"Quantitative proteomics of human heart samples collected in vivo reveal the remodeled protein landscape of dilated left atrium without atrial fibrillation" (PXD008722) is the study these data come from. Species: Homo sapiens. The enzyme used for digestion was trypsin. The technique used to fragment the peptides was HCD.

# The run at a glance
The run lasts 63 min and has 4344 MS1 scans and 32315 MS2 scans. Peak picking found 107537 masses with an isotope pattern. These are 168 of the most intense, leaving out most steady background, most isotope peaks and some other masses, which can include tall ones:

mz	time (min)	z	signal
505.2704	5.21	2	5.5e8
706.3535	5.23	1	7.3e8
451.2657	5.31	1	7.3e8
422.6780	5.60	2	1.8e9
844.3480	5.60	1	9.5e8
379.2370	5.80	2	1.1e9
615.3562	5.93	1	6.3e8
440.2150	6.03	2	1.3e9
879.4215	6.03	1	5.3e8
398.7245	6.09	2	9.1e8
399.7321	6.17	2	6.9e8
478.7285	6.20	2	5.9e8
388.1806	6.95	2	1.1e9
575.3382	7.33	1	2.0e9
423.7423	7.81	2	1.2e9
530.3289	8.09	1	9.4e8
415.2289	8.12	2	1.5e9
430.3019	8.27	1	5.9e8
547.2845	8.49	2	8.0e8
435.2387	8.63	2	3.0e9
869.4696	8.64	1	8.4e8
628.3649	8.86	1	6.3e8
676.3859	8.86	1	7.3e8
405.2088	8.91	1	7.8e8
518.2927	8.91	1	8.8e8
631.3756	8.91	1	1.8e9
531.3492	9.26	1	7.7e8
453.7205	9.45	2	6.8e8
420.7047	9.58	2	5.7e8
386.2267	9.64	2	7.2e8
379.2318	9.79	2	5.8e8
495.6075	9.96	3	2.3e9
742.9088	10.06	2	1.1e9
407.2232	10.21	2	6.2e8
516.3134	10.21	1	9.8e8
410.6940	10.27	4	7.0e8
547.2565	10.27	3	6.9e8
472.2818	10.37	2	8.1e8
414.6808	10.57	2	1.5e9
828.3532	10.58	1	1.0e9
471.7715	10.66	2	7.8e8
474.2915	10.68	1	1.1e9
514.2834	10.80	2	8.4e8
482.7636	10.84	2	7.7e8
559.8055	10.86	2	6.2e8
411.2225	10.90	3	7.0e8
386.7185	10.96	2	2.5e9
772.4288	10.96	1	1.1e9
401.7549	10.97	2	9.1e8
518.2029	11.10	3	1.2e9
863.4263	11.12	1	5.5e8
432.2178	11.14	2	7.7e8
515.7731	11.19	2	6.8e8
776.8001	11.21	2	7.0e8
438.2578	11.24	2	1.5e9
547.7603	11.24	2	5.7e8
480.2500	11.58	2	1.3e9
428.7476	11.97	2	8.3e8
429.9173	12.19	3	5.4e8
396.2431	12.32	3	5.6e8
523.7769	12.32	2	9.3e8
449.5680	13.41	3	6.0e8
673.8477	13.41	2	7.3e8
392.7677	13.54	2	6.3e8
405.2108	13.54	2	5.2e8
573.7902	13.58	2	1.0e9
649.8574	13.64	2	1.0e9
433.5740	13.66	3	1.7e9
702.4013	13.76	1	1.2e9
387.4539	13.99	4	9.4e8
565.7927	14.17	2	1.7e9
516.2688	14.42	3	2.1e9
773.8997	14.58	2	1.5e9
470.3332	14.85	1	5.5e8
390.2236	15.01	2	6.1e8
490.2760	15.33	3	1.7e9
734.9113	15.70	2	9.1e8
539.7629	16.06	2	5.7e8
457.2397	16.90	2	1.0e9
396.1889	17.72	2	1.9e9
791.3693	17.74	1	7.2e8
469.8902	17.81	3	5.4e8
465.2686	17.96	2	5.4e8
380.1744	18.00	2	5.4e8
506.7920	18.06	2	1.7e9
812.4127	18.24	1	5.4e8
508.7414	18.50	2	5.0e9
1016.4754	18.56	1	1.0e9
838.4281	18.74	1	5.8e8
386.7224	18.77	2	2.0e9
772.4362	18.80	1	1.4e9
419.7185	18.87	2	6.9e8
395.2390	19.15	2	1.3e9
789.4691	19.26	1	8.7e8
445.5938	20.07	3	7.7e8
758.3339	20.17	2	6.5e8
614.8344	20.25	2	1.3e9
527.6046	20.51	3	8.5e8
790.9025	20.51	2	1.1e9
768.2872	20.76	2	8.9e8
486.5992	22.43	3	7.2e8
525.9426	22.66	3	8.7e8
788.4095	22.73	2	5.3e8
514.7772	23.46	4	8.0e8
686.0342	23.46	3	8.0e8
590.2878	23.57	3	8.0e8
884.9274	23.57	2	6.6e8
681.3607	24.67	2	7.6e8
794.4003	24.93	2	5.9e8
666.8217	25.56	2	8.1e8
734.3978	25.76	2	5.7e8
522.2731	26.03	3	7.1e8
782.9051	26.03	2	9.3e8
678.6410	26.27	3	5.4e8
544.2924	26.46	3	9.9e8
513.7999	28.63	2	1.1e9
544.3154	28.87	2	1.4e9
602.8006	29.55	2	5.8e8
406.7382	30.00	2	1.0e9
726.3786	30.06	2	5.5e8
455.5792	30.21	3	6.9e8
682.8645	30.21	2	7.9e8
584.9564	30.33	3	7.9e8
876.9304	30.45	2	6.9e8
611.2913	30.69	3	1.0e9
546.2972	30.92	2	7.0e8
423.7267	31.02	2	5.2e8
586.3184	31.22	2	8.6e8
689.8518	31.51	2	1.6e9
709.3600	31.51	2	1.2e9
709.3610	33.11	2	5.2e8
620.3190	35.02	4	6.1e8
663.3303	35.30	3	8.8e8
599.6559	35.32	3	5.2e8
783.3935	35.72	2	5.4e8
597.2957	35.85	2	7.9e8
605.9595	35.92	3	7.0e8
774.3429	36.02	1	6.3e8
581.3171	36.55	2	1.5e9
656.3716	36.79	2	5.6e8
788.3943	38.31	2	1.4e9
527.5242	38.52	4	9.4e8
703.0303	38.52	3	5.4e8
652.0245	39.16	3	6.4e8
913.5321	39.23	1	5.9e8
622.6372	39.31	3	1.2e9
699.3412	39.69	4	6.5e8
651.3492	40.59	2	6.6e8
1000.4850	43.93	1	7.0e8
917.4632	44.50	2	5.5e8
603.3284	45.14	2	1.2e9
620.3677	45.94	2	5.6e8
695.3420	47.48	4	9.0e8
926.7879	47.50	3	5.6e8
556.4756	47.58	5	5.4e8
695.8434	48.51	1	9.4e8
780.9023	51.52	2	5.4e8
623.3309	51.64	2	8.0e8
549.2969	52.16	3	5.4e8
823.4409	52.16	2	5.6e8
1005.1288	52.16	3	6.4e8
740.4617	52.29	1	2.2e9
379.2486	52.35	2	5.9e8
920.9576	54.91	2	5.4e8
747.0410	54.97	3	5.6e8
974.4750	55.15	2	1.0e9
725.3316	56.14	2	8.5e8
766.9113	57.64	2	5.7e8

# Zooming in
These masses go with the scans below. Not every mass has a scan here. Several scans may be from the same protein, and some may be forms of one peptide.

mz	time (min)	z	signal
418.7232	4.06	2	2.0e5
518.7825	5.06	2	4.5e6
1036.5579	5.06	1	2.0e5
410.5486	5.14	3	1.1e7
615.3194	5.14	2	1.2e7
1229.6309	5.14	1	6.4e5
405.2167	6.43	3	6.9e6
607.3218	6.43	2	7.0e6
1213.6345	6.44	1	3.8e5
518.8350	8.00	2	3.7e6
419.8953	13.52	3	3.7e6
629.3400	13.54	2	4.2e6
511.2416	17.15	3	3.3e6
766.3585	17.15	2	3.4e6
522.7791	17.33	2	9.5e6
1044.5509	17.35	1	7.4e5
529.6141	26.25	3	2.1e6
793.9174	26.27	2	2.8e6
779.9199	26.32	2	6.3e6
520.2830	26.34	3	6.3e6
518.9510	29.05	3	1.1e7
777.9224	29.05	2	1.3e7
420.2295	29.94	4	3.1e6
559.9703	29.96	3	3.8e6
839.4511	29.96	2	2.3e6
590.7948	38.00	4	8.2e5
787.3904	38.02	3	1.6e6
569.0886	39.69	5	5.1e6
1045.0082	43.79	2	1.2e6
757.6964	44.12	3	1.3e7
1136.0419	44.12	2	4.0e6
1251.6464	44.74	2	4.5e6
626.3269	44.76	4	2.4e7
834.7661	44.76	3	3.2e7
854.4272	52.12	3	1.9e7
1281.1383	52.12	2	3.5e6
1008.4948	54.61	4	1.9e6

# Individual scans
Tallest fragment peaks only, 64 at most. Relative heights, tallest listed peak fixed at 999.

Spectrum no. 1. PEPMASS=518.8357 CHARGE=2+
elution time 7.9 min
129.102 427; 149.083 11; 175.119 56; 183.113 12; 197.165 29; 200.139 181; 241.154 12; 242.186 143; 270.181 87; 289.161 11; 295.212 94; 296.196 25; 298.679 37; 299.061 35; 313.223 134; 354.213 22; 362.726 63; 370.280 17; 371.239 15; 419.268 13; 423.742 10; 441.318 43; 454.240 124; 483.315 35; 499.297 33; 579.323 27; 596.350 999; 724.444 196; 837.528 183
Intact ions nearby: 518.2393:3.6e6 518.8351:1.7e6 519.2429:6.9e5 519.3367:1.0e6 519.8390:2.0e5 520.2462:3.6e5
Ions assigned: 175.119 = y_1 | 371.239 = y_3 | 499.297 = y_5 | 596.350 = y_6 | 298.679 = y_6^2 | 724.444 = y_7 | 362.726 = y_7^2 | 837.528 = y_8 | 419.268 = y_8^2 | 483.315 = y_9^2 | 200.139 = b_2 | 313.223 = b_3 | 441.318 = b_4 | 354.213 = y_3-NH3 | 579.323 = y_6-NH3 | 183.113 = b_2-NH3 | 295.212 = b_3-H2O | 296.196 = b_3-NH3 | 242.186 = KL internal | 370.280 = KLK internal
Sequence: AKLKPGAPVR (prob. 0.99)

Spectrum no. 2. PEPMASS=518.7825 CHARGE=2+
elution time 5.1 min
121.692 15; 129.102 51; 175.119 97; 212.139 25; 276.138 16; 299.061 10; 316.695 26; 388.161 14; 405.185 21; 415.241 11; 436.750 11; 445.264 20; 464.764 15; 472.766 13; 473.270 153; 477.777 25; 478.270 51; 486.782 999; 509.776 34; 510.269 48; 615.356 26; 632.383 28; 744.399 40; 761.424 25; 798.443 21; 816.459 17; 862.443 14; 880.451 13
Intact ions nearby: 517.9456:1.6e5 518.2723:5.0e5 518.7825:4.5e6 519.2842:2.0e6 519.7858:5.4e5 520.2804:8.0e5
Ions assigned: 175.119 = y_1 | 632.383 = y_5 | 316.695 = y_5^2 | 761.424 = y_6 | 445.264 = y_7^2 | 276.138 = b_2 | 862.443 = b_7 | 415.241 = y_3-NH3 | 615.356 = y_5-NH3 | 744.399 = y_6-NH3 | 436.750 = y_7-NH3^2 | 212.139 = b_2-CH4SO | 798.443 = b_7-CH4SO | 486.782 = precursor-CH4SO^2 | 509.776 = precursor-H2O^2 | 510.269 = precursor-NH3^2
Sequence: M[+15.9949]KESITRR (prob. 0.99)

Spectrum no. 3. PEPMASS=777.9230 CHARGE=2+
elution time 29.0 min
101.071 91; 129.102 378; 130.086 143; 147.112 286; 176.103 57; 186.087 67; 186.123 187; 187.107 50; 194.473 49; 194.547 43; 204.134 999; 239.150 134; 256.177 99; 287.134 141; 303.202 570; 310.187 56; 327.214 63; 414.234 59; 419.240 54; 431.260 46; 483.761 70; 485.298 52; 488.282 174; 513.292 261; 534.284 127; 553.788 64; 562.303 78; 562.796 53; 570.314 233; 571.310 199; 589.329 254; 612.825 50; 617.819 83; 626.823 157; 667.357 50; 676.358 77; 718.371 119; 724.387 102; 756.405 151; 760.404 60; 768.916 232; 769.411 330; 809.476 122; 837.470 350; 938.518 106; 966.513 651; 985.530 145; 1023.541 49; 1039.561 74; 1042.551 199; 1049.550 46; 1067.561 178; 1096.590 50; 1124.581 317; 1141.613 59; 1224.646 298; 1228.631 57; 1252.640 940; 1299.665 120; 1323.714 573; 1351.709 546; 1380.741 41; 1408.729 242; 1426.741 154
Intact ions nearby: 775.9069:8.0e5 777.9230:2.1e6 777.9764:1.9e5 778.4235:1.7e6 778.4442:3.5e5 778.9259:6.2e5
Ions assigned: 147.112 = y_1 | 204.134 = y_2 | 303.202 = y_3 | 431.260 = y_4 | 488.282 = y_5 | 589.329 = y_6 | 718.371 = y_7 | 985.530 = y_10 | 1042.551 = y_11 | 1228.631 = y_12 | 1299.665 = y_13 | 256.177 = b_2 | 327.214 = b_3 | 513.292 = b_4 | 570.314 = b_5 | 724.387 = b_7 | 837.470 = b_8 | 419.240 = b_8^2 | 966.513 = b_9 | 483.761 = b_9^2 | 1067.561 = b_10 | 534.284 = b_10^2 | 1124.581 = b_11 | 562.796 = b_11^2 | 1252.640 = b_12 | 626.823 = b_12^2 | 1351.709 = b_13 | 676.358 = b_13^2 | 1408.729 = b_14 | 129.102 = y_1-H2O | 130.086 = y_1-NH3 | 186.123 = y_2-H2O | 187.107 = y_2-NH3 | 414.234 = y_4-NH3 | 239.150 = b_2-NH3 | 310.187 = b_3-NH3 | 1049.550 = b_10-H2O | 553.788 = b_11-H2O^2 | 617.819 = b_12-H2O^2 | 485.298 = a_4 | 809.476 = a_8 | 938.518 = a_9 | 1039.561 = a_10 | 1096.590 = a_11 | 1224.646 = a_12 | 1323.714 = a_13 | 1380.741 = a_14 | 768.916 = precursor-H2O^2 | 769.411 = precursor-NH3^2 | 186.087 = GQ internal | 287.134 = TGQ internal | 101.071 = imm Q
Sequence: VRAWGPGLETGQVGK (prob. 0.99)

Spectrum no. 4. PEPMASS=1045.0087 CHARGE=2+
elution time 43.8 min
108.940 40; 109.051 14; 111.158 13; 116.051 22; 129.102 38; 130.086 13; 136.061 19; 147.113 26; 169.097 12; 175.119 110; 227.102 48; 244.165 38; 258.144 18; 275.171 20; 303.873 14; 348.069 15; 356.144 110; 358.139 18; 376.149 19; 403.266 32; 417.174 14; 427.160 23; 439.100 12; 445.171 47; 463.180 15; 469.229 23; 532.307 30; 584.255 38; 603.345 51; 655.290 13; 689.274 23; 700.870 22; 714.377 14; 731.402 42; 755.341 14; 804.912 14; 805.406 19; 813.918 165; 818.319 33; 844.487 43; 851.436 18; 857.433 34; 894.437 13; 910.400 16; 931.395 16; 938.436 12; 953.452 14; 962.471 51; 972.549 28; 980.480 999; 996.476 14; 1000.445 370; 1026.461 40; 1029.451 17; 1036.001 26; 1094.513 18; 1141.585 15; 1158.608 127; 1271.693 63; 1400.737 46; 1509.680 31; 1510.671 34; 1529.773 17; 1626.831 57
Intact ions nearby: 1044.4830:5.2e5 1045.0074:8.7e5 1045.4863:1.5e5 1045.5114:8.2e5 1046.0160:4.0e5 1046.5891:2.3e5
Ions assigned: 147.113 = y_1 | 275.171 = y_2 | 403.266 = y_3 | 532.307 = y_4 | 603.345 = y_5 | 731.402 = y_6 | 844.487 = y_7 | 972.549 = y_8 | 1158.608 = y_10 | 1271.693 = y_11 | 1400.737 = y_12 | 700.870 = y_12^2 | 1529.773 = y_13 | 1626.831 = y_14 | 813.918 = y_14^2 | 857.433 = y_15^2 | 376.149 = b_3 | 463.180 = b_4 | 689.274 = b_6 | 818.319 = b_7 | 931.395 = b_8 | 129.102 = y_1-H2O | 130.086 = y_1-NH3 | 258.144 = y_2-NH3 | 714.377 = y_6-NH3 | 1141.585 = y_10-NH3 | 804.912 = y_14-H2O^2 | 805.406 = y_14-NH3^2 | 980.480 = y_17-H2O^2 | 358.139 = b_3-H2O | 445.171 = b_4-H2O | 1036.001 = precursor-H2O^2 | 227.102 = PE internal | 356.144 = PEE internal | 469.229 = PEEI internal | 584.255 = PEEID internal | 655.290 = PEEIDA internal
Sequence: [-17.0265]-QYTSPEEIDAQLQAEKQK (prob. 0.99)

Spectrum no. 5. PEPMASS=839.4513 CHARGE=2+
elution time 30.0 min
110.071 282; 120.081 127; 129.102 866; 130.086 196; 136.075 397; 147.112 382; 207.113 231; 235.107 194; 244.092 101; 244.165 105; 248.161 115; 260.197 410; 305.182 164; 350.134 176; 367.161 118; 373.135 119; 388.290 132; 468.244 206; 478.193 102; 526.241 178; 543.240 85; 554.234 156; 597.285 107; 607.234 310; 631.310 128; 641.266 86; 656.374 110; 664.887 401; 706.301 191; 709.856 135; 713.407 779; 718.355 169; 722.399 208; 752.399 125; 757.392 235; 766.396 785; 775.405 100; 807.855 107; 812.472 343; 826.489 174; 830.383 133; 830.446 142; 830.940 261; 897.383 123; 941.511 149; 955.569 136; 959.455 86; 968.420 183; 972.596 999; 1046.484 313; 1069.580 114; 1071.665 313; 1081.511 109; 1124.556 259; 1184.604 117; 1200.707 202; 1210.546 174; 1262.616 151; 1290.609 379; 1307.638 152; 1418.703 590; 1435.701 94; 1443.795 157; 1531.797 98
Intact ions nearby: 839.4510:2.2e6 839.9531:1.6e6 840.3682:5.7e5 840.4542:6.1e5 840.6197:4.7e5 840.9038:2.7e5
Ions assigned: 147.112 = y_1 | 260.197 = y_2 | 388.290 = y_3 | 972.596 = y_8 | 1071.665 = y_9 | 1200.707 = y_10 | 664.887 = y_11^2 | 1443.795 = y_12 | 722.399 = y_12^2 | 235.107 = b_2 | 350.134 = b_3 | 478.193 = b_4 | 607.234 = b_5 | 706.301 = b_6 | 959.455 = b_8 | 1046.484 = b_9 | 1290.609 = b_11 | 1418.703 = b_12 | 709.856 = b_12^2 | 1531.797 = b_13 | 766.396 = b_13^2 | 129.102 = y_1-H2O | 130.086 = y_1-NH3 | 955.569 = y_8-NH3 | 656.374 = y_11-NH3^2 | 757.392 = b_13-H2O^2 | 207.113 = a_2 | 1262.616 = a_11 | 830.446 = precursor-H2O^2 | 830.940 = precursor-NH3^2 | 244.092 = DQ internal | 373.135 = DQE internal | 713.407 = PRSPFK internal | 120.081 = imm F | 136.075 = imm Y
Sequence: YADQEVPRSPFKIK (prob. 0.99)

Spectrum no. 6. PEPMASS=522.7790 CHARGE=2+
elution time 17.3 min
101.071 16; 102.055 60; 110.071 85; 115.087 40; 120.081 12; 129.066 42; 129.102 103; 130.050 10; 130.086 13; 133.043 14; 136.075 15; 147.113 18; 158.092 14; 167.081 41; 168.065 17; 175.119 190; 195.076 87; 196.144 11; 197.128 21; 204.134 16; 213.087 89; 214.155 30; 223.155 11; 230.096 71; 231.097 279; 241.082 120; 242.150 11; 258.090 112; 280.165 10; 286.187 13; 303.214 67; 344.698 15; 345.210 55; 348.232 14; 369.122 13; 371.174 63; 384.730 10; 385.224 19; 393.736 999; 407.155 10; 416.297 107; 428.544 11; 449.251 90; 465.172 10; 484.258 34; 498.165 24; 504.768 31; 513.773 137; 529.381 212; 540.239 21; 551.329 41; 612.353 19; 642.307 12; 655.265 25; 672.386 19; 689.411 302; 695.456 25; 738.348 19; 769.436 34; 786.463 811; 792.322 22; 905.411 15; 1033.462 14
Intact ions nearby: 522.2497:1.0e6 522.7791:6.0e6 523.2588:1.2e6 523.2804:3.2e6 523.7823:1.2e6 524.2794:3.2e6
Ions assigned: 175.119 = y_1 | 303.214 = y_2 | 416.297 = y_3 | 529.381 = y_4 | 689.411 = y_5 | 345.210 = y_5^2 | 786.463 = y_6 | 393.736 = y_6^2 | 158.092 = y_1-NH3 | 286.187 = y_2-NH3 | 672.386 = y_5-NH3 | 769.436 = y_6-NH3 | 385.224 = y_6-NH3^2 | 449.251 = y_7-H2O^2 | 241.082 = b_2-H2O | 498.165 = b_4-H2O | 102.055 = a_1 | 231.097 = a_2 | 513.773 = precursor-H2O^2 | 230.096 = PC[+57.0215]-CO internal | 258.090 = PC[+57.0215] internal | 371.174 = PC[+57.0215]L internal | 484.258 = PC[+57.0215]LL internal | 612.353 = PC[+57.0215]LLK internal | 133.043 = imm C(cam)
Sequence: EEPC[+57.0215]LLKR (prob. 0.99)

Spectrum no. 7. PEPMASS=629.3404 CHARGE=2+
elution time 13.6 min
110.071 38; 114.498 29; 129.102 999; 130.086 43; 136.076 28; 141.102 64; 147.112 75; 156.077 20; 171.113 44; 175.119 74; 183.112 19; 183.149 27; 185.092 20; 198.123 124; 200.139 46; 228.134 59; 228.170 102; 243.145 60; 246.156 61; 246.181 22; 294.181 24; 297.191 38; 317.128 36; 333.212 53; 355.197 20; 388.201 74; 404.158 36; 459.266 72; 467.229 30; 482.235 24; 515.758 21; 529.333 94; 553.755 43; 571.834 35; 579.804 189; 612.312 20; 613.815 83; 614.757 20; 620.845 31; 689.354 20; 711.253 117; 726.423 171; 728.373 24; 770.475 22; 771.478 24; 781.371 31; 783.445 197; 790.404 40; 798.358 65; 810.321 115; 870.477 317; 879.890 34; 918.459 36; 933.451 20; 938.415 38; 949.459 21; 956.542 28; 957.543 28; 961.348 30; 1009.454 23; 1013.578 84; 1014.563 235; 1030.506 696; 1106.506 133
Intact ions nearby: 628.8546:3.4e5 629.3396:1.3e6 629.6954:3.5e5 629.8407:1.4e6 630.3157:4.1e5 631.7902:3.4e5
Ions assigned: 175.119 = y_1 | 459.266 = y_5 | 726.423 = y_8 | 783.445 = y_9 | 870.477 = y_10 | 1030.506 = y_11 | 515.758 = y_11^2 | 579.804 = y_12^2 | 228.170 = b_2 | 388.201 = b_3 | 228.134 = GLG internal
Sequence: VKC[+57.0215]SGPGLGAGVR (prob. 0.99)

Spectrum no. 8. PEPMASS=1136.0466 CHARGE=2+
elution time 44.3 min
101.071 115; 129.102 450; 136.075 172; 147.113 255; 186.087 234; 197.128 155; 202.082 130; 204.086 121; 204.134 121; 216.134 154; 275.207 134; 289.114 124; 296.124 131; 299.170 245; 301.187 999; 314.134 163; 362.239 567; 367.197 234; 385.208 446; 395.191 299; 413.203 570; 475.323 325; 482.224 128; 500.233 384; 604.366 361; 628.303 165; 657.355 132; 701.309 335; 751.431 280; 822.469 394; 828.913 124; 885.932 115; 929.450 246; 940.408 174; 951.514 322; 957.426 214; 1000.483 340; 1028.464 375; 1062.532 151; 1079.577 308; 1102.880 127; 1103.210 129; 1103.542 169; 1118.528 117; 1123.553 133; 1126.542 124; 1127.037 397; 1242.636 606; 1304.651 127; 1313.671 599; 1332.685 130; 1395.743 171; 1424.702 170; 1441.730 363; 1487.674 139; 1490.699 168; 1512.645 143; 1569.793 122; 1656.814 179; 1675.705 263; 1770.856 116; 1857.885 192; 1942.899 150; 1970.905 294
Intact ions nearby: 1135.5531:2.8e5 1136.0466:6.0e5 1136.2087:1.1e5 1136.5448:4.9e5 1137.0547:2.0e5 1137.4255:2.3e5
Ions assigned: 147.113 = y_1 | 204.134 = y_2 | 301.187 = y_3 | 1487.674 = y_12 | 628.303 = b_6 | 1512.645 = b_13 | 1675.705 = b_14 | 1970.905 = b_17 | 129.102 = y_1-H2O | 1942.899 = a_17 | 1127.037 = precursor-H2O^2 | 136.075 = imm Y
Sequence: VREAGDGVFEC[+57.0215]EYYPVVPGK (prob. 0.90)

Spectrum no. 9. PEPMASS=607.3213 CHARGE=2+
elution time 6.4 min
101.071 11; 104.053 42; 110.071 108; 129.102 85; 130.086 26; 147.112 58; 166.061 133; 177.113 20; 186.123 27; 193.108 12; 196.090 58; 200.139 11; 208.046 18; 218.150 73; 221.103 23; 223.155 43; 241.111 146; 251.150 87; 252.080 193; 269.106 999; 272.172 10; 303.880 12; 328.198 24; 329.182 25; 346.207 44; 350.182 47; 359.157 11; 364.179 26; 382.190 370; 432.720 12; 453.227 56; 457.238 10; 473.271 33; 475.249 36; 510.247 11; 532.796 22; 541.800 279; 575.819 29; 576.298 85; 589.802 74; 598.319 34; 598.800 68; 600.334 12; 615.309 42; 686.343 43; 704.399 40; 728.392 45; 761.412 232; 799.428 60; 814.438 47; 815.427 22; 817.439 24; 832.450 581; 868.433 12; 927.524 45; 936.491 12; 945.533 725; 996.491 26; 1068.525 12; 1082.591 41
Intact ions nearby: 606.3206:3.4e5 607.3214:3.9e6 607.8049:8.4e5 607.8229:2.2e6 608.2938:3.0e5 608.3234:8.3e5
Ions assigned: 147.112 = y_1 | 218.150 = y_2 | 346.207 = y_3 | 475.249 = y_4 | 576.298 = y_5 | 704.399 = y_6 | 761.412 = y_7 | 832.450 = y_8 | 945.533 = y_9 | 473.271 = y_9^2 | 1082.591 = y_10 | 541.800 = y_10^2 | 269.106 = b_2 | 382.190 = b_3 | 453.227 = b_4 | 510.247 = b_5 | 868.433 = b_8 | 996.491 = b_9 | 129.102 = y_1-H2O | 130.086 = y_1-NH3 | 200.139 = y_2-H2O | 328.198 = y_3-H2O | 329.182 = y_3-NH3 | 457.238 = y_4-H2O | 814.438 = y_8-H2O | 815.427 = y_8-NH3 | 927.524 = y_9-H2O | 532.796 = y_10-H2O^2 | 364.179 = b_3-H2O | 241.111 = a_2 | 598.319 = precursor-H2O^2 | 186.123 = GK internal | 223.155 = HL-CO internal | 251.150 = HL internal | 359.157 = TEQ internal | 101.071 = imm Q | 104.053 = imm M | 110.071 = imm H
Sequence: MHLAGKTEQAK (prob. 0.99)

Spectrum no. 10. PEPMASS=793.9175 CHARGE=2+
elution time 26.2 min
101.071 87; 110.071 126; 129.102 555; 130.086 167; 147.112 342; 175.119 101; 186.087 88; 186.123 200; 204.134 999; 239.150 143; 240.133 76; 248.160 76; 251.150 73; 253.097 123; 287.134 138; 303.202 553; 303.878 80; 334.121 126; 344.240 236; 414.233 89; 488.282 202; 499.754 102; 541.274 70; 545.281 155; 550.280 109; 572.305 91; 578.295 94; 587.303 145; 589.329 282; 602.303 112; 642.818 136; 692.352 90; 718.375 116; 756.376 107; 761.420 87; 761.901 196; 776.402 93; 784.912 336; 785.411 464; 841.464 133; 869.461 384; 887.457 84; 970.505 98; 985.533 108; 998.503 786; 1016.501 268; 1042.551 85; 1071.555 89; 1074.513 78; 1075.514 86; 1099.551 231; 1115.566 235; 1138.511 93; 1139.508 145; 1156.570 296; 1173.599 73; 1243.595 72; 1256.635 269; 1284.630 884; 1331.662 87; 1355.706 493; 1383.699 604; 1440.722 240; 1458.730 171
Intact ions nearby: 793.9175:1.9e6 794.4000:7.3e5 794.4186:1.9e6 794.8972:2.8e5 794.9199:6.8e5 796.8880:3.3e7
Relative to scan 3, the neutral mass is about 31.99 Da heavier. The peaks in common include scan 3's y_1, y_2, y_3, y_5, y_6, y_7, y_10 and y_11. Shifted by that mass: scan 3's b_4 to 545.281, b_5 to 602.303, b_7 to 756.376, b_8 to 869.461, b_9 to 998.503.
Ions assigned: 147.112 = y_1 | 204.134 = y_2 | 303.202 = y_3 | 488.282 = y_5 | 589.329 = y_6 | 718.375 = y_7 | 985.533 = y_10 | 1042.551 = y_11 | 1331.662 = y_13 | 545.281 = b_4 | 602.303 = b_5 | 756.376 = b_7 | 869.461 = b_8 | 998.503 = b_9 | 499.754 = b_9^2 | 1099.551 = b_10 | 550.280 = b_10^2 | 1156.570 = b_11 | 1284.630 = b_12 | 642.818 = b_12^2 | 1383.699 = b_13 | 692.352 = b_13^2 | 1440.722 = b_14 | 129.102 = y_1-H2O | 130.086 = y_1-NH3 | 186.123 = y_2-H2O | 414.233 = y_4-NH3 | 572.305 = y_6-NH3 | 1243.595 = y_12-NH3 | 239.150 = b_2-NH3 | 541.274 = b_10-H2O^2 | 841.464 = a_8 | 970.505 = a_9 | 1071.555 = a_10 | 1256.635 = a_12 | 1355.706 = a_13 | 784.912 = precursor-H2O^2 | 785.411 = precursor-NH3^2 | 186.087 = GQ internal | 287.134 = TGQ internal | 101.071 = imm Q
Sequence: VRAW[+31.9898]GPGLETGQVGK (prob. 0.90)

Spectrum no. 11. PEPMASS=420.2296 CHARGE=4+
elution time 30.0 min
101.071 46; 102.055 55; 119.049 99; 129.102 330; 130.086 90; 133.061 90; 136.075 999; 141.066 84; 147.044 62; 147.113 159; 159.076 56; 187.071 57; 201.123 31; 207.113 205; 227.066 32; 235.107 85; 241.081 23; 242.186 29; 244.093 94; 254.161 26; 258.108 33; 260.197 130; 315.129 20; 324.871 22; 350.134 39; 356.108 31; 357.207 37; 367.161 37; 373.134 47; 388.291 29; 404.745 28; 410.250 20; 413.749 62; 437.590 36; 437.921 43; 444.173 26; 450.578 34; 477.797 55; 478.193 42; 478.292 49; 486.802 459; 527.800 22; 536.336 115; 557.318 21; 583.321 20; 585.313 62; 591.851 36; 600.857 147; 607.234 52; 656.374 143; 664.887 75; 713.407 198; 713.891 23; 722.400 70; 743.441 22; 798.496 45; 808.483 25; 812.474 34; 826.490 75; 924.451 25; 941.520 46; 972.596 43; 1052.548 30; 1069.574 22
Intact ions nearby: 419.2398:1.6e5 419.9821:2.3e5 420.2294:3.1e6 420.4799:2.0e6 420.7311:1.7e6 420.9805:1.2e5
The same neutral mass as scan 5, in a different charge state and at about the same time. The peaks in common include that scan's b_4, b_5, y_1, y_2, y_3, y_8, y_11^2 and y_12^2.
Ions assigned: 147.113 = y_1 | 260.197 = y_2 | 388.291 = y_3 | 972.596 = y_8 | 486.802 = y_8^2 | 324.871 = y_8^3 | 536.336 = y_9^2 | 600.857 = y_10^2 | 664.887 = y_11^2 | 722.400 = y_12^2 | 235.107 = b_2 | 350.134 = b_3 | 478.193 = b_4 | 607.234 = b_5 | 129.102 = y_1-H2O | 130.086 = y_1-NH3 | 242.186 = y_2-H2O | 477.797 = y_8-H2O^2 | 478.292 = y_8-NH3^2 | 591.851 = y_10-H2O^2 | 656.374 = y_11-NH3^2 | 713.891 = y_12-NH3^2 | 207.113 = a_2 | 159.076 = AD-CO internal | 187.071 = AD internal | 244.093 = DQ internal | 254.161 = PR internal | 258.108 = QE internal | 315.129 = ADQ internal | 373.134 = DQE internal | 444.173 = ADQE internal | 585.313 = PRSPF internal | 713.407 = PRSPFK internal | 101.071 = imm Q | 102.055 = imm E | 136.075 = imm Y
Sequence: YADQEVPRSPFKIK (prob. 0.99)

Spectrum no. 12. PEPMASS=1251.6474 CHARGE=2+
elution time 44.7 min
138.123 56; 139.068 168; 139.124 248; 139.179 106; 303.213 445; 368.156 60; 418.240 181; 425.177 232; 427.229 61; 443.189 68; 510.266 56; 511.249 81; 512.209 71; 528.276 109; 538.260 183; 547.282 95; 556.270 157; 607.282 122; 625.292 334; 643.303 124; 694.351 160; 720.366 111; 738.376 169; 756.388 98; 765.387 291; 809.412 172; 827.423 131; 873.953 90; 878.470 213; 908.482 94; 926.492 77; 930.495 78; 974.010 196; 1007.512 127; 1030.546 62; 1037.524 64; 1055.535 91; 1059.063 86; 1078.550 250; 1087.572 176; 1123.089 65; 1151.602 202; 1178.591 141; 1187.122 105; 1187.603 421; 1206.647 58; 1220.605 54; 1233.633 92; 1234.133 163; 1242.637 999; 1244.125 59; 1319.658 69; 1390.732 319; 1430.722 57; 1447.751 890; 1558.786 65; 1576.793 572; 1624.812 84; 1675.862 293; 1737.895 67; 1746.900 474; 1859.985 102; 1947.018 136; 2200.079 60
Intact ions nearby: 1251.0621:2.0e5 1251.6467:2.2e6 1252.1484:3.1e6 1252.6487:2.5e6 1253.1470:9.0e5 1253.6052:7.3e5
Ions assigned: 303.213 = y_2 | 418.240 = y_3 | 547.282 = y_4 | 694.351 = y_5 | 765.387 = y_6 | 878.470 = y_7 | 1007.512 = y_8 | 1078.550 = y_9 | 1206.647 = y_10 | 1390.732 = y_12 | 1447.751 = y_13 | 1576.793 = y_14 | 1675.862 = y_15 | 1746.900 = y_16 | 873.953 = y_16^2 | 1859.985 = y_17 | 930.495 = y_17^2 | 1947.018 = y_18 | 974.010 = y_18^2 | 1030.546 = y_19^2 | 1059.063 = y_20^2 | 1087.572 = y_21^2 | 1123.089 = y_22^2 | 1151.602 = y_23^2 | 1187.122 = y_24^2 | 443.189 = b_6 | 556.270 = b_7 | 643.303 = b_8 | 756.388 = b_9 | 827.423 = b_10 | 926.492 = b_11 | 1055.535 = b_12 | 1624.812 = b_18 | 1737.895 = b_19 | 2200.079 = b_23 | 1178.591 = b_24^2 | 1430.722 = y_13-NH3 | 1558.786 = y_14-H2O | 368.156 = b_5-H2O | 425.177 = b_6-H2O | 538.260 = b_7-H2O | 625.292 = b_8-H2O | 738.376 = b_9-H2O | 809.412 = b_10-H2O | 908.482 = b_11-H2O | 1037.524 = b_12-H2O | 528.276 = a_7 | 1242.637 = precursor-H2O^2
Sequence: EAGAGGLSIAVEGPSKAEIAFEDRK (prob. 0.99)

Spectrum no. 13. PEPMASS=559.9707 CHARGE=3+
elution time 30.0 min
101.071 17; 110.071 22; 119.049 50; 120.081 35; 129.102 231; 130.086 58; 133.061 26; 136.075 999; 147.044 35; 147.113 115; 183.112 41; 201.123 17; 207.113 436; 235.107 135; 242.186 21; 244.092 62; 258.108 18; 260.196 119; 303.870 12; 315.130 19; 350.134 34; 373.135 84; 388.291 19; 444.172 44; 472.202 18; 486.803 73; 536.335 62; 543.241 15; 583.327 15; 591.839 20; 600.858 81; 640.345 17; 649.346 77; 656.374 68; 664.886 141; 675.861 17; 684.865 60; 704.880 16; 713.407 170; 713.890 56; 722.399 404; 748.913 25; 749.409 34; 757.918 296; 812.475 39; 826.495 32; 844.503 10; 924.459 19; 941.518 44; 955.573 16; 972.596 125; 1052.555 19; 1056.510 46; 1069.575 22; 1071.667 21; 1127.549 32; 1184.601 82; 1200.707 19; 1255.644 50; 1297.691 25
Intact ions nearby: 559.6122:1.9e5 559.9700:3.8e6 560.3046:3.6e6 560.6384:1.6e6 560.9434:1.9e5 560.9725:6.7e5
Same neutral mass as scan 11, at another charge and at about the same time. The peaks in common include scan 11's y_2, y_3, y_8, y_8^2, y_9^2, y_10^2, y_11^2 and y_12^2.
Ions assigned: 147.113 = y_1 | 260.196 = y_2 | 388.291 = y_3 | 972.596 = y_8 | 486.803 = y_8^2 | 1071.667 = y_9 | 536.335 = y_9^2 | 1200.707 = y_10 | 600.858 = y_10^2 | 664.886 = y_11^2 | 722.399 = y_12^2 | 757.918 = y_13^2 | 235.107 = b_2 | 350.134 = b_3 | 129.102 = y_1-H2O | 130.086 = y_1-NH3 | 242.186 = y_2-H2O | 955.573 = y_8-NH3 | 656.374 = y_11-NH3^2 | 713.890 = y_12-NH3^2 | 748.913 = y_13-H2O^2 | 749.409 = y_13-NH3^2 | 207.113 = a_2 | 244.092 = DQ internal | 258.108 = QE internal | 315.130 = ADQ internal | 373.135 = DQE internal | 444.172 = ADQE internal | 472.202 = DQEV internal | 713.407 = PRSPFK internal | 101.071 = imm Q | 120.081 = imm F | 136.075 = imm Y
Sequence: YADQEVPRSPFKIK (prob. 0.99)

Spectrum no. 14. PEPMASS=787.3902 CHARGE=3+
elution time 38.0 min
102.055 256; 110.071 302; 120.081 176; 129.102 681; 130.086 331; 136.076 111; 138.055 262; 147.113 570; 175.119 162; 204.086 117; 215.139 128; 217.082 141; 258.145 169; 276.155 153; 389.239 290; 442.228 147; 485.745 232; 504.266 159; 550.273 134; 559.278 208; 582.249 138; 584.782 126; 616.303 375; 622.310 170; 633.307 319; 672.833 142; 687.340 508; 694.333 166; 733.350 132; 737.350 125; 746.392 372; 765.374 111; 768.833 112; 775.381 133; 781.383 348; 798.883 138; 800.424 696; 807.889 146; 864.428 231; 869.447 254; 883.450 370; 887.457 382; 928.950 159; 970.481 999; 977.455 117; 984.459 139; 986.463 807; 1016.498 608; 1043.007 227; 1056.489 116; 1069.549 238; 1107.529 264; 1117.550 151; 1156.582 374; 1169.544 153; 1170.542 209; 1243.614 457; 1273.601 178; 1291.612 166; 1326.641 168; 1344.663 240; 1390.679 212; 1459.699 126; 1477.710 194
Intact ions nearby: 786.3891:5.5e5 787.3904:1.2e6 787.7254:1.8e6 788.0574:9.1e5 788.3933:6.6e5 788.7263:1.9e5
Ions assigned: 147.113 = y_1 | 276.155 = y_2 | 389.239 = y_3 | 504.266 = y_4 | 633.307 = y_5 | 746.392 = y_6 | 883.450 = y_7 | 442.228 = y_7^2 | 970.481 = y_8 | 485.745 = y_8^2 | 1069.549 = y_9 | 1156.582 = y_10 | 1243.614 = y_11 | 622.310 = y_11^2 | 1344.663 = y_12 | 672.833 = y_12^2 | 737.350 = y_13^2 | 616.303 = b_6 | 687.340 = b_7 | 800.424 = b_8 | 887.457 = b_9 | 1016.498 = b_10 | 1117.550 = b_11 | 559.278 = b_11^2 | 1291.612 = b_13 | 1390.679 = b_14 | 1477.710 = b_15 | 807.889 = b_16^2 | 864.428 = b_17^2 | 928.950 = b_18^2 | 986.463 = b_19^2 | 1043.007 = b_20^2 | 1107.529 = b_21^2 | 129.102 = y_1-H2O | 130.086 = y_1-NH3 | 258.145 = y_2-H2O | 1326.641 = y_12-H2O | 869.447 = b_9-H2O | 550.273 = b_11-H2O^2 | 1273.601 = b_13-H2O | 1459.699 = b_15-H2O | 798.883 = b_16-H2O^2 | 977.455 = b_19-H2O^2 | 781.383 = precursor-H2O^3 | 217.082 = SE internal | 102.055 = imm E | 110.071 = imm H
Sequence: SLRGSDALSETSSVSHIEDLEK (prob. 0.99)

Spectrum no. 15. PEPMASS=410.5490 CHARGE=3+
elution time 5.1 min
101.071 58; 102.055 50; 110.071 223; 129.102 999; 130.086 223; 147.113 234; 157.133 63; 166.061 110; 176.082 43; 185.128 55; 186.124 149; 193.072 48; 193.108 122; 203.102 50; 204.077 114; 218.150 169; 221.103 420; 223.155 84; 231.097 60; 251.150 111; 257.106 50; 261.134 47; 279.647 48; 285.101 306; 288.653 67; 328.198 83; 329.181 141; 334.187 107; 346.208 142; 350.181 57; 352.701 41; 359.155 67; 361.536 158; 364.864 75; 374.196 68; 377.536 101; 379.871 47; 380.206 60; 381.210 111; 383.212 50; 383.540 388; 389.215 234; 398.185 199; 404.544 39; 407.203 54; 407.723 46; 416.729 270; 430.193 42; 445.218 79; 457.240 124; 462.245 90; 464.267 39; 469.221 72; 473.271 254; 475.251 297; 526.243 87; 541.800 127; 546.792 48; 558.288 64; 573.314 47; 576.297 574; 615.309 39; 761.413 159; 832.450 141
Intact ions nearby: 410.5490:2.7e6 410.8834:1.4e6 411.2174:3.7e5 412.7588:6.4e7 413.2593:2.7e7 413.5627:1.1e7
Compared with scan 9, this peptide measures about 16.00 Da heavier. Shared peaks include scan 9's y_2, y_3, y_4, y_5, y_7, y_8, y_9^2 and y_10^2. Shifted by that mass: that scan's b_2 to 285.101, b_3 to 398.185, b_4 to 469.221, b_5 to 526.243.
Ions assigned: 147.113 = y_1 | 218.150 = y_2 | 346.208 = y_3 | 475.251 = y_4 | 576.297 = y_5 | 288.653 = y_5^2 | 352.701 = y_6^2 | 761.413 = y_7 | 381.210 = y_7^2 | 832.450 = y_8 | 416.729 = y_8^2 | 473.271 = y_9^2 | 541.800 = y_10^2 | 361.536 = y_10^3 | 285.101 = b_2 | 398.185 = b_3 | 469.221 = b_4 | 526.243 = b_5 | 129.102 = y_1-H2O | 130.086 = y_1-NH3 | 328.198 = y_3-H2O | 329.181 = y_3-NH3 | 457.240 = y_4-H2O | 558.288 = y_5-H2O | 279.647 = y_5-H2O^2 | 407.723 = y_8-H2O^2 | 464.267 = y_9-H2O^2 | 221.103 = b_2-CH4SO | 334.187 = b_3-CH4SO | 462.245 = b_5-CH4SO | 257.106 = a_2 | 389.215 = precursor-CH4SO^3 | 404.544 = precursor-H2O^3 | 157.133 = LA-CO internal | 185.128 = LA internal | 186.124 = GK internal | 203.102 = TE-CO internal | 223.155 = HL-CO internal | 231.097 = TE internal | 251.150 = HL internal | 359.155 = TEQ internal | 430.193 = TEQA internal | 101.071 = imm Q | 102.055 = imm E | 110.071 = imm H
Sequence: M[+15.9949]HLAGKTEQAK (prob. 0.99)

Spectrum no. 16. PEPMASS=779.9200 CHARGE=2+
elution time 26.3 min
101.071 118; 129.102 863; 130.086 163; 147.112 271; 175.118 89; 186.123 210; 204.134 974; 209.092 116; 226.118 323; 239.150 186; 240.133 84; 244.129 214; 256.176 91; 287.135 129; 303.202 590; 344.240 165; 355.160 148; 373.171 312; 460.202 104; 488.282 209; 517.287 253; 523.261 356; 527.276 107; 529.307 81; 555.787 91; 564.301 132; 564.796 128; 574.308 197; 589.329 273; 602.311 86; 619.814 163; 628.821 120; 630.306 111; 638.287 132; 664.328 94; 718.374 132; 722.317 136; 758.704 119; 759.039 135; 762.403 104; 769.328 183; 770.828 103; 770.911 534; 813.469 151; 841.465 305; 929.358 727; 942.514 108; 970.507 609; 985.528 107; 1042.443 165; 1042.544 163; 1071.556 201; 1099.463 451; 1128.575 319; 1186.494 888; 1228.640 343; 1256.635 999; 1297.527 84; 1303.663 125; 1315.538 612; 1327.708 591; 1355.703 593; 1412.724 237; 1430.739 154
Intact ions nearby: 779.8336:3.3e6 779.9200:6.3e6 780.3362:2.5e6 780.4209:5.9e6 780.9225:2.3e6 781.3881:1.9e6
Compared with scan 3, this peptide measures about 3.99 Da heavier. The peaks in common include that scan's y_1, y_2, y_3, y_5, y_6, y_7, y_10 and y_11. Moved by the same mass: scan 3's b_4 to 517.287, b_5 to 574.308, b_8 to 841.465, b_9 to 970.507, b_10 to 1071.556.
Ions assigned: 147.112 = y_1 | 204.134 = y_2 | 303.202 = y_3 | 488.282 = y_5 | 589.329 = y_6 | 718.374 = y_7 | 985.528 = y_10 | 1042.544 = y_11 | 1303.663 = y_13 | 256.176 = b_2 | 517.287 = b_4 | 574.308 = b_5 | 841.465 = b_8 | 970.507 = b_9 | 1071.556 = b_10 | 1128.575 = b_11 | 564.796 = b_11^2 | 1256.635 = b_12 | 628.821 = b_12^2 | 1355.703 = b_13 | 1412.724 = b_14 | 129.102 = y_1-H2O | 130.086 = y_1-NH3 | 186.123 = y_2-H2O | 239.150 = b_2-NH3 | 527.276 = b_10-H2O^2 | 555.787 = b_11-H2O^2 | 619.814 = b_12-H2O^2 | 813.469 = a_8 | 942.514 = a_9 | 1228.640 = a_12 | 1327.708 = a_13 | 770.911 = precursor-H2O^2 | 287.135 = TGQ internal | 101.071 = imm Q
Sequence: VRAW[+3.9949]GPGLETGQVGK (prob. 0.85)

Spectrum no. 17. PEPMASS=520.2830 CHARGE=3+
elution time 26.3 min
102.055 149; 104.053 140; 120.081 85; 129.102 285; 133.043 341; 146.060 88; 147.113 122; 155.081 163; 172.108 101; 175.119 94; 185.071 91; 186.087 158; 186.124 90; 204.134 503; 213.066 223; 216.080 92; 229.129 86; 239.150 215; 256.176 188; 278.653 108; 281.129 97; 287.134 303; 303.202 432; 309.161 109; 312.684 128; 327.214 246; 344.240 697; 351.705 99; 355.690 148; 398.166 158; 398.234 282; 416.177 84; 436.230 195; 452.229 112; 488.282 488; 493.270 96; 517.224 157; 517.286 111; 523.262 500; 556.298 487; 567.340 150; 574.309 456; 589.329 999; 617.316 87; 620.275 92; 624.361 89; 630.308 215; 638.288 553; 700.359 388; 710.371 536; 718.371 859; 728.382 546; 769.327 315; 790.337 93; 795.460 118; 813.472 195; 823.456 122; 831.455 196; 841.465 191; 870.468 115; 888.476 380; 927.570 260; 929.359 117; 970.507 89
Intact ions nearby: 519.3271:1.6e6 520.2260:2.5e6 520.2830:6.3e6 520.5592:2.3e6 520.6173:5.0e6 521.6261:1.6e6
Same neutral mass as scan 16, at another charge and at about the same time. Recurring here: scan 16's b_8, b_9, y_1, y_2, y_3, y_5, y_6 and y_7.
Ions assigned: 147.113 = y_1 | 204.134 = y_2 | 303.202 = y_3 | 488.282 = y_5 | 589.329 = y_6 | 718.371 = y_7 | 831.455 = y_8 | 888.476 = y_9 | 493.270 = y_10^2 | 256.176 = b_2 | 327.214 = b_3 | 517.286 = b_4 | 574.309 = b_5 | 728.382 = b_7 | 841.465 = b_8 | 970.507 = b_9 | 129.102 = y_1-H2O | 186.124 = y_2-H2O | 700.359 = y_7-H2O | 870.468 = y_9-H2O | 436.230 = y_9-NH3^2 | 239.150 = b_2-NH3 | 120.081 = b_2-NH3^2 | 556.298 = b_5-H2O | 278.653 = b_5-H2O^2 | 710.371 = b_7-H2O | 355.690 = b_7-H2O^2 | 823.456 = b_8-H2O | 813.472 = a_8 | 155.081 = GP internal | 186.087 = GQ internal | 287.134 = TGQ internal | 416.177 = ETGQ internal | 102.055 = imm E
Sequence: VRAW[+3.9949]GPGLETGQVGK (prob. 0.90)

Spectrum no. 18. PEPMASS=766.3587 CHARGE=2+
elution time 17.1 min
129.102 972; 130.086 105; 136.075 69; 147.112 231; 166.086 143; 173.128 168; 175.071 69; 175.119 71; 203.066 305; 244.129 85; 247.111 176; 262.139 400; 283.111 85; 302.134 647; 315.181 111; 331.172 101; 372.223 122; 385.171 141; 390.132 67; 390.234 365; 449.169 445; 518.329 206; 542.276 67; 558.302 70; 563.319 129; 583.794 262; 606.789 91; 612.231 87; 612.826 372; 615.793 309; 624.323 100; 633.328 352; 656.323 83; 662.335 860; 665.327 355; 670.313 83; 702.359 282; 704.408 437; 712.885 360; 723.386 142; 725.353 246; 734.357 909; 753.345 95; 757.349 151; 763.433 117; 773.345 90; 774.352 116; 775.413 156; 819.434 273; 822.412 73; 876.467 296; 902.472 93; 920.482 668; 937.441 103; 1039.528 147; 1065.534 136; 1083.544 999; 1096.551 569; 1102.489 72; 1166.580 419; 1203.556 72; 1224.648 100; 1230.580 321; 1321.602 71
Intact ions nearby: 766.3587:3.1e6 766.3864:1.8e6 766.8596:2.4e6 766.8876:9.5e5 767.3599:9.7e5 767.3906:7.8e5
Ions assigned: 147.112 = y_1 | 262.139 = y_2 | 390.234 = y_3 | 518.329 = y_4 | 704.408 = y_5 | 819.434 = y_6 | 920.482 = y_7 | 1083.544 = y_8 | 542.276 = y_8^2 | 1230.580 = y_9 | 615.793 = y_9^2 | 665.327 = y_10^2 | 203.066 = b_2 | 302.134 = b_3 | 449.169 = b_4 | 612.231 = b_5 | 129.102 = y_1-H2O | 130.086 = y_1-NH3 | 244.129 = y_2-H2O | 372.223 = y_3-H2O | 902.472 = y_7-H2O | 1065.534 = y_8-H2O | 1166.580 = y_9-CH4SO | 583.794 = y_9-CH4SO^2 | 606.789 = y_9-H2O^2 | 633.328 = y_10-CH4SO^2 | 656.323 = y_10-H2O^2 | 385.171 = b_4-CH4SO | 1321.602 = b_11-CH4SO | 175.071 = a_2 | 734.357 = precursor-CH4SO^2 | 757.349 = precursor-H2O^2 | 247.111 = VM[+15.9949] internal | 315.181 = WK internal | 558.302 = DWKK internal | 136.075 = imm Y
Sequence: SDVM[+15.9949]YTDWKKDK (prob. 0.99)

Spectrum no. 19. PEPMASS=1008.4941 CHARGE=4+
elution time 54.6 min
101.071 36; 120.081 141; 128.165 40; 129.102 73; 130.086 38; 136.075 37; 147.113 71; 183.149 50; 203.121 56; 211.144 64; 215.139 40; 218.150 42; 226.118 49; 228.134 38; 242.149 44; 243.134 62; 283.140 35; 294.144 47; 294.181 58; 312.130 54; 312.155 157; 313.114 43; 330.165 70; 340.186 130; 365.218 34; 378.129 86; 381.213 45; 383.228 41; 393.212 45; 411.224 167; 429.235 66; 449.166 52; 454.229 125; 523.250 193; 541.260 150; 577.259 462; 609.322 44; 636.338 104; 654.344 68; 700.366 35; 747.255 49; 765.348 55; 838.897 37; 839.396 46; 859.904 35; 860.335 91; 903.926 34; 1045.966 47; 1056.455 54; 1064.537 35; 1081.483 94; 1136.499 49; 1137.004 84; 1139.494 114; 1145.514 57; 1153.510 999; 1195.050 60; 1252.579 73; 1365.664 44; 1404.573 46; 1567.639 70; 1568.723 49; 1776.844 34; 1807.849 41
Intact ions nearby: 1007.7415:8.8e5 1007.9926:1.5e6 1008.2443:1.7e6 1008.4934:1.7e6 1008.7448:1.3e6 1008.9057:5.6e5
Ions assigned: 147.113 = y_1 | 294.181 = y_2 | 1056.455 = y_9 | 1153.510 = y_10 | 577.259 = y_10^2 | 903.926 = y_16^2 | 243.134 = b_2 | 330.165 = b_3 | 429.235 = b_4 | 654.344 = b_6 | 1064.537 = b_12 | 129.102 = y_1-H2O | 130.086 = y_1-NH3 | 1365.664 = y_25-H2O^2 | 312.155 = b_3-H2O | 411.224 = b_4-H2O | 636.338 = b_6-H2O | 215.139 = a_2 | 183.149 = PL-CO internal | 211.144 = PL internal | 226.118 = PQ internal | 228.134 = IN internal | 283.140 = PQG internal | 340.186 = PLE internal | 454.229 = PLEN internal | 541.260 = PLENS internal | 101.071 = imm Q | 120.081 = imm F
Sequence: ELSVPQGPGAGAESTGEIINNTVPLENSIPGNC[+57.0215]C[+57.0215]SALFK isolated at M+3 (prob. 0.85)

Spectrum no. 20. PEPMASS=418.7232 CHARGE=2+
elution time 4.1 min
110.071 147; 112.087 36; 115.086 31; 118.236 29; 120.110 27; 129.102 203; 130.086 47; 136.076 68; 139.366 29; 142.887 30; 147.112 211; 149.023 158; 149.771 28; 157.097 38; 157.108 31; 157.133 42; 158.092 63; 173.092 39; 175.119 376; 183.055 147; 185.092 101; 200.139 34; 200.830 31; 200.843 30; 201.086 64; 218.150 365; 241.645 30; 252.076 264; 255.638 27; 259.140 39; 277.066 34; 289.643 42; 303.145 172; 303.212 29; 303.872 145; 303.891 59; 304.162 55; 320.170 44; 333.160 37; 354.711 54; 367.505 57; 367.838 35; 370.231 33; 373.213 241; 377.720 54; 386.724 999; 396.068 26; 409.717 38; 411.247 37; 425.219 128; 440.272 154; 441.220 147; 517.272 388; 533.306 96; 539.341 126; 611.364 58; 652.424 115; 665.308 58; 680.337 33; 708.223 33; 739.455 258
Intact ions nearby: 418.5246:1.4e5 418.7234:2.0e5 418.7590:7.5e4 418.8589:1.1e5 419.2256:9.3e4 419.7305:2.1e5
Ions assigned: 147.112 = y_1 | 218.150 = y_2 | 517.272 = y_5 | 259.140 = y_5^2 | 680.337 = y_6 | 320.170 = b_2 | 129.102 = y_1-H2O | 130.086 = y_1-NH3 | 200.139 = y_2-H2O | 303.145 = b_2-NH3 | 409.717 = precursor-H2O^2 | 112.087 = imm R-NH3 | 136.076 = imm Y
Sequence: RYQGNAK (prob. 0.45)

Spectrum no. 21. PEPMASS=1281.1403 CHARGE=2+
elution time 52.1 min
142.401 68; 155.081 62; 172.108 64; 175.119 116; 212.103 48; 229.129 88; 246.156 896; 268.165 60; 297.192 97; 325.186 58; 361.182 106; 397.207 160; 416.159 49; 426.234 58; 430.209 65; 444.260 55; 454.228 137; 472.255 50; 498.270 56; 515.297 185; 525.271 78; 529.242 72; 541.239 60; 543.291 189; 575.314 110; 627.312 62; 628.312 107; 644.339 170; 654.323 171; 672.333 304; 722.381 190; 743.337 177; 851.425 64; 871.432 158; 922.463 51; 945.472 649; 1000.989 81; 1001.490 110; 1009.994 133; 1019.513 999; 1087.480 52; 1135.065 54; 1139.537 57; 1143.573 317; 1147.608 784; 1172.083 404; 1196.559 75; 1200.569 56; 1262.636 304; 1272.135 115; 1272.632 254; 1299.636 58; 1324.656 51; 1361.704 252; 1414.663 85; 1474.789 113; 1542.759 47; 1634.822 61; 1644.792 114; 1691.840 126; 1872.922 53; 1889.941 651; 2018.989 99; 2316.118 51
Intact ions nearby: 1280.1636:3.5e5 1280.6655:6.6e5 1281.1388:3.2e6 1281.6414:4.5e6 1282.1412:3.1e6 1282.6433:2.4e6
Ions assigned: 175.119 = y_1 | 246.156 = y_2 | 361.182 = y_3 | 575.314 = y_5 | 722.381 = y_6 | 851.425 = y_7 | 922.463 = y_8 | 1019.513 = y_9 | 1147.608 = y_10 | 1262.636 = y_11 | 1361.704 = y_12 | 1474.789 = y_13 | 1634.822 = y_14 | 1691.840 = y_15 | 1889.941 = y_17 | 945.472 = y_17^2 | 2018.989 = y_18 | 1009.994 = y_18^2 | 1143.573 = y_21^2 | 1172.083 = y_22^2 | 430.209 = b_5 | 543.291 = b_6 | 672.333 = b_7 | 1087.480 = b_11 | 1200.569 = b_12 | 1299.636 = b_13 | 1414.663 = b_14 | 1542.759 = b_15 | 2316.118 = b_22 | 229.129 = y_2-NH3 | 1872.922 = y_17-NH3 | 1000.989 = y_18-H2O^2 | 1135.065 = y_21-NH3^2 | 654.323 = b_7-H2O | 515.297 = a_6 | 644.339 = a_7 | 1272.135 = precursor-H2O^2 | 1272.632 = precursor-NH3^2 | 155.081 = GP internal | 212.103 = GPG internal | 268.165 = PGL internal | 297.192 = KPA internal | 325.186 = GPGL internal | 397.207 = PGLE internal | 416.159 = PTGC[+57.0215] internal | 426.234 = KPAE internal | 529.242 = PTGC[+57.0215]I internal | 628.312 = PTGC[+57.0215]IV internal | 1001.490 = y_18-H2O^2 M+1
Sequence: AFGPGLEPTGC[+57.0215]IVDKPAEFTIDAR (prob. 0.99)

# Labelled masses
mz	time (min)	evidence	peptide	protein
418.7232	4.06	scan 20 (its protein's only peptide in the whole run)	RYQGNAK (only a guess)	BACH1, if the peptide is right (rests on one peptide)
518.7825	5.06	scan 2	M[+15.9949]KESITRR	FLNC
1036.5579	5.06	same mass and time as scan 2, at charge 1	M[+15.9949]KESITRR	FLNC
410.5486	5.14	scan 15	M[+15.9949]HLAGKTEQAK	PDAP1
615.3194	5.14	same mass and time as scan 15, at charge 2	M[+15.9949]HLAGKTEQAK	PDAP1
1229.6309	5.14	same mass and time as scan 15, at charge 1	M[+15.9949]HLAGKTEQAK	PDAP1
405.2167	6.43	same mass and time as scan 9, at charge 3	MHLAGKTEQAK	PDAP1
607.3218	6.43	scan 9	MHLAGKTEQAK	PDAP1
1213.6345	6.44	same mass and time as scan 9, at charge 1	MHLAGKTEQAK	PDAP1
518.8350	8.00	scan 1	AKLKPGAPVR	FLNC
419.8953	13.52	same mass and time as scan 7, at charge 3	VKC[+57.0215]SGPGLGAGVR	FLNC
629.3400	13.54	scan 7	VKC[+57.0215]SGPGLGAGVR	FLNC
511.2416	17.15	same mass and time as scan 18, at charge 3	SDVM[+15.9949]YTDWKKDK	ORM2
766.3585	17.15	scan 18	SDVM[+15.9949]YTDWKKDK	ORM2
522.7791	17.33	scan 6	EEPC[+57.0215]LLKR	FLNC (or a close relative)
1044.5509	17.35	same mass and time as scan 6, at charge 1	EEPC[+57.0215]LLKR	FLNC (or a close relative)
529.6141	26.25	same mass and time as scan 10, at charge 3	VRAW[+31.9898]GPGLETGQVGK	FLNC
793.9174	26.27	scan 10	VRAW[+31.9898]GPGLETGQVGK	FLNC
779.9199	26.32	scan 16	VRAW[+3.9949]GPGLETGQVGK	FLNC
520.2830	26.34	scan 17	VRAW[+3.9949]GPGLETGQVGK	FLNC
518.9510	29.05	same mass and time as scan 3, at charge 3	VRAWGPGLETGQVGK	FLNC
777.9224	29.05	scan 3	VRAWGPGLETGQVGK	FLNC
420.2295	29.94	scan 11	YADQEVPRSPFKIK	FLNC
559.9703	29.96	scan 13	YADQEVPRSPFKIK	FLNC
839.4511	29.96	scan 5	YADQEVPRSPFKIK	FLNC
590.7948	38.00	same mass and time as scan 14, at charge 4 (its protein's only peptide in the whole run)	SLRGSDALSETSSVSHIEDLEK	PDXDC1 (rests on one peptide)
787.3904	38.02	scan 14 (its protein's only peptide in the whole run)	SLRGSDALSETSSVSHIEDLEK	PDXDC1 (rests on one peptide)
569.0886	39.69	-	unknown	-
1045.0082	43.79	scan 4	[-17.0265]-QYTSPEEIDAQLQAEKQK	PDAP1
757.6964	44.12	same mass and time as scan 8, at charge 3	VREAGDGVFEC[+57.0215]EYYPVVPGK	FLNC
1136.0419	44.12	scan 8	VREAGDGVFEC[+57.0215]EYYPVVPGK	FLNC
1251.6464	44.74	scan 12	EAGAGGLSIAVEGPSKAEIAFEDRK	FLNC
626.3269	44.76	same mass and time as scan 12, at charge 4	EAGAGGLSIAVEGPSKAEIAFEDRK	FLNC
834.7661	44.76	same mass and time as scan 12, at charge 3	EAGAGGLSIAVEGPSKAEIAFEDRK	FLNC
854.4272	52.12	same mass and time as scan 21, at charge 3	AFGPGLEPTGC[+57.0215]IVDKPAEFTIDAR	FLNC
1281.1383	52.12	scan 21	AFGPGLEPTGC[+57.0215]IVDKPAEFTIDAR	FLNC
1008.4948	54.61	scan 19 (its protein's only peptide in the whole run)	ELSVPQGPGAGAESTGEIINNTVPLENSIPGNC[+57.0215]C[+57.0215]SALFK isolated at M+3	STAT6 (rests on one peptide)

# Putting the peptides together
- Scans 1, 2, 3, 5, 6, 7, 8, 10, 11, 12, 13, 16, 17 and 21: 9 peptides of Filamin-C (FLNC, Q14315). These scans cover residues 260-269, 525-544, 574-588, 672-695, 1446-1458, 1519-1532, 1988-1995, 2134-2141 and 2341-2365 of its 2725 residues. 1 of the peptides could also come from a close relative.
- Scans 4, 9 and 15: 2 peptides of 28 kDa heat- and acid-stable phosphoprotein (PDAP1, Q13442). These scans cover residues 16-33 and 127-137 of its 181 residues.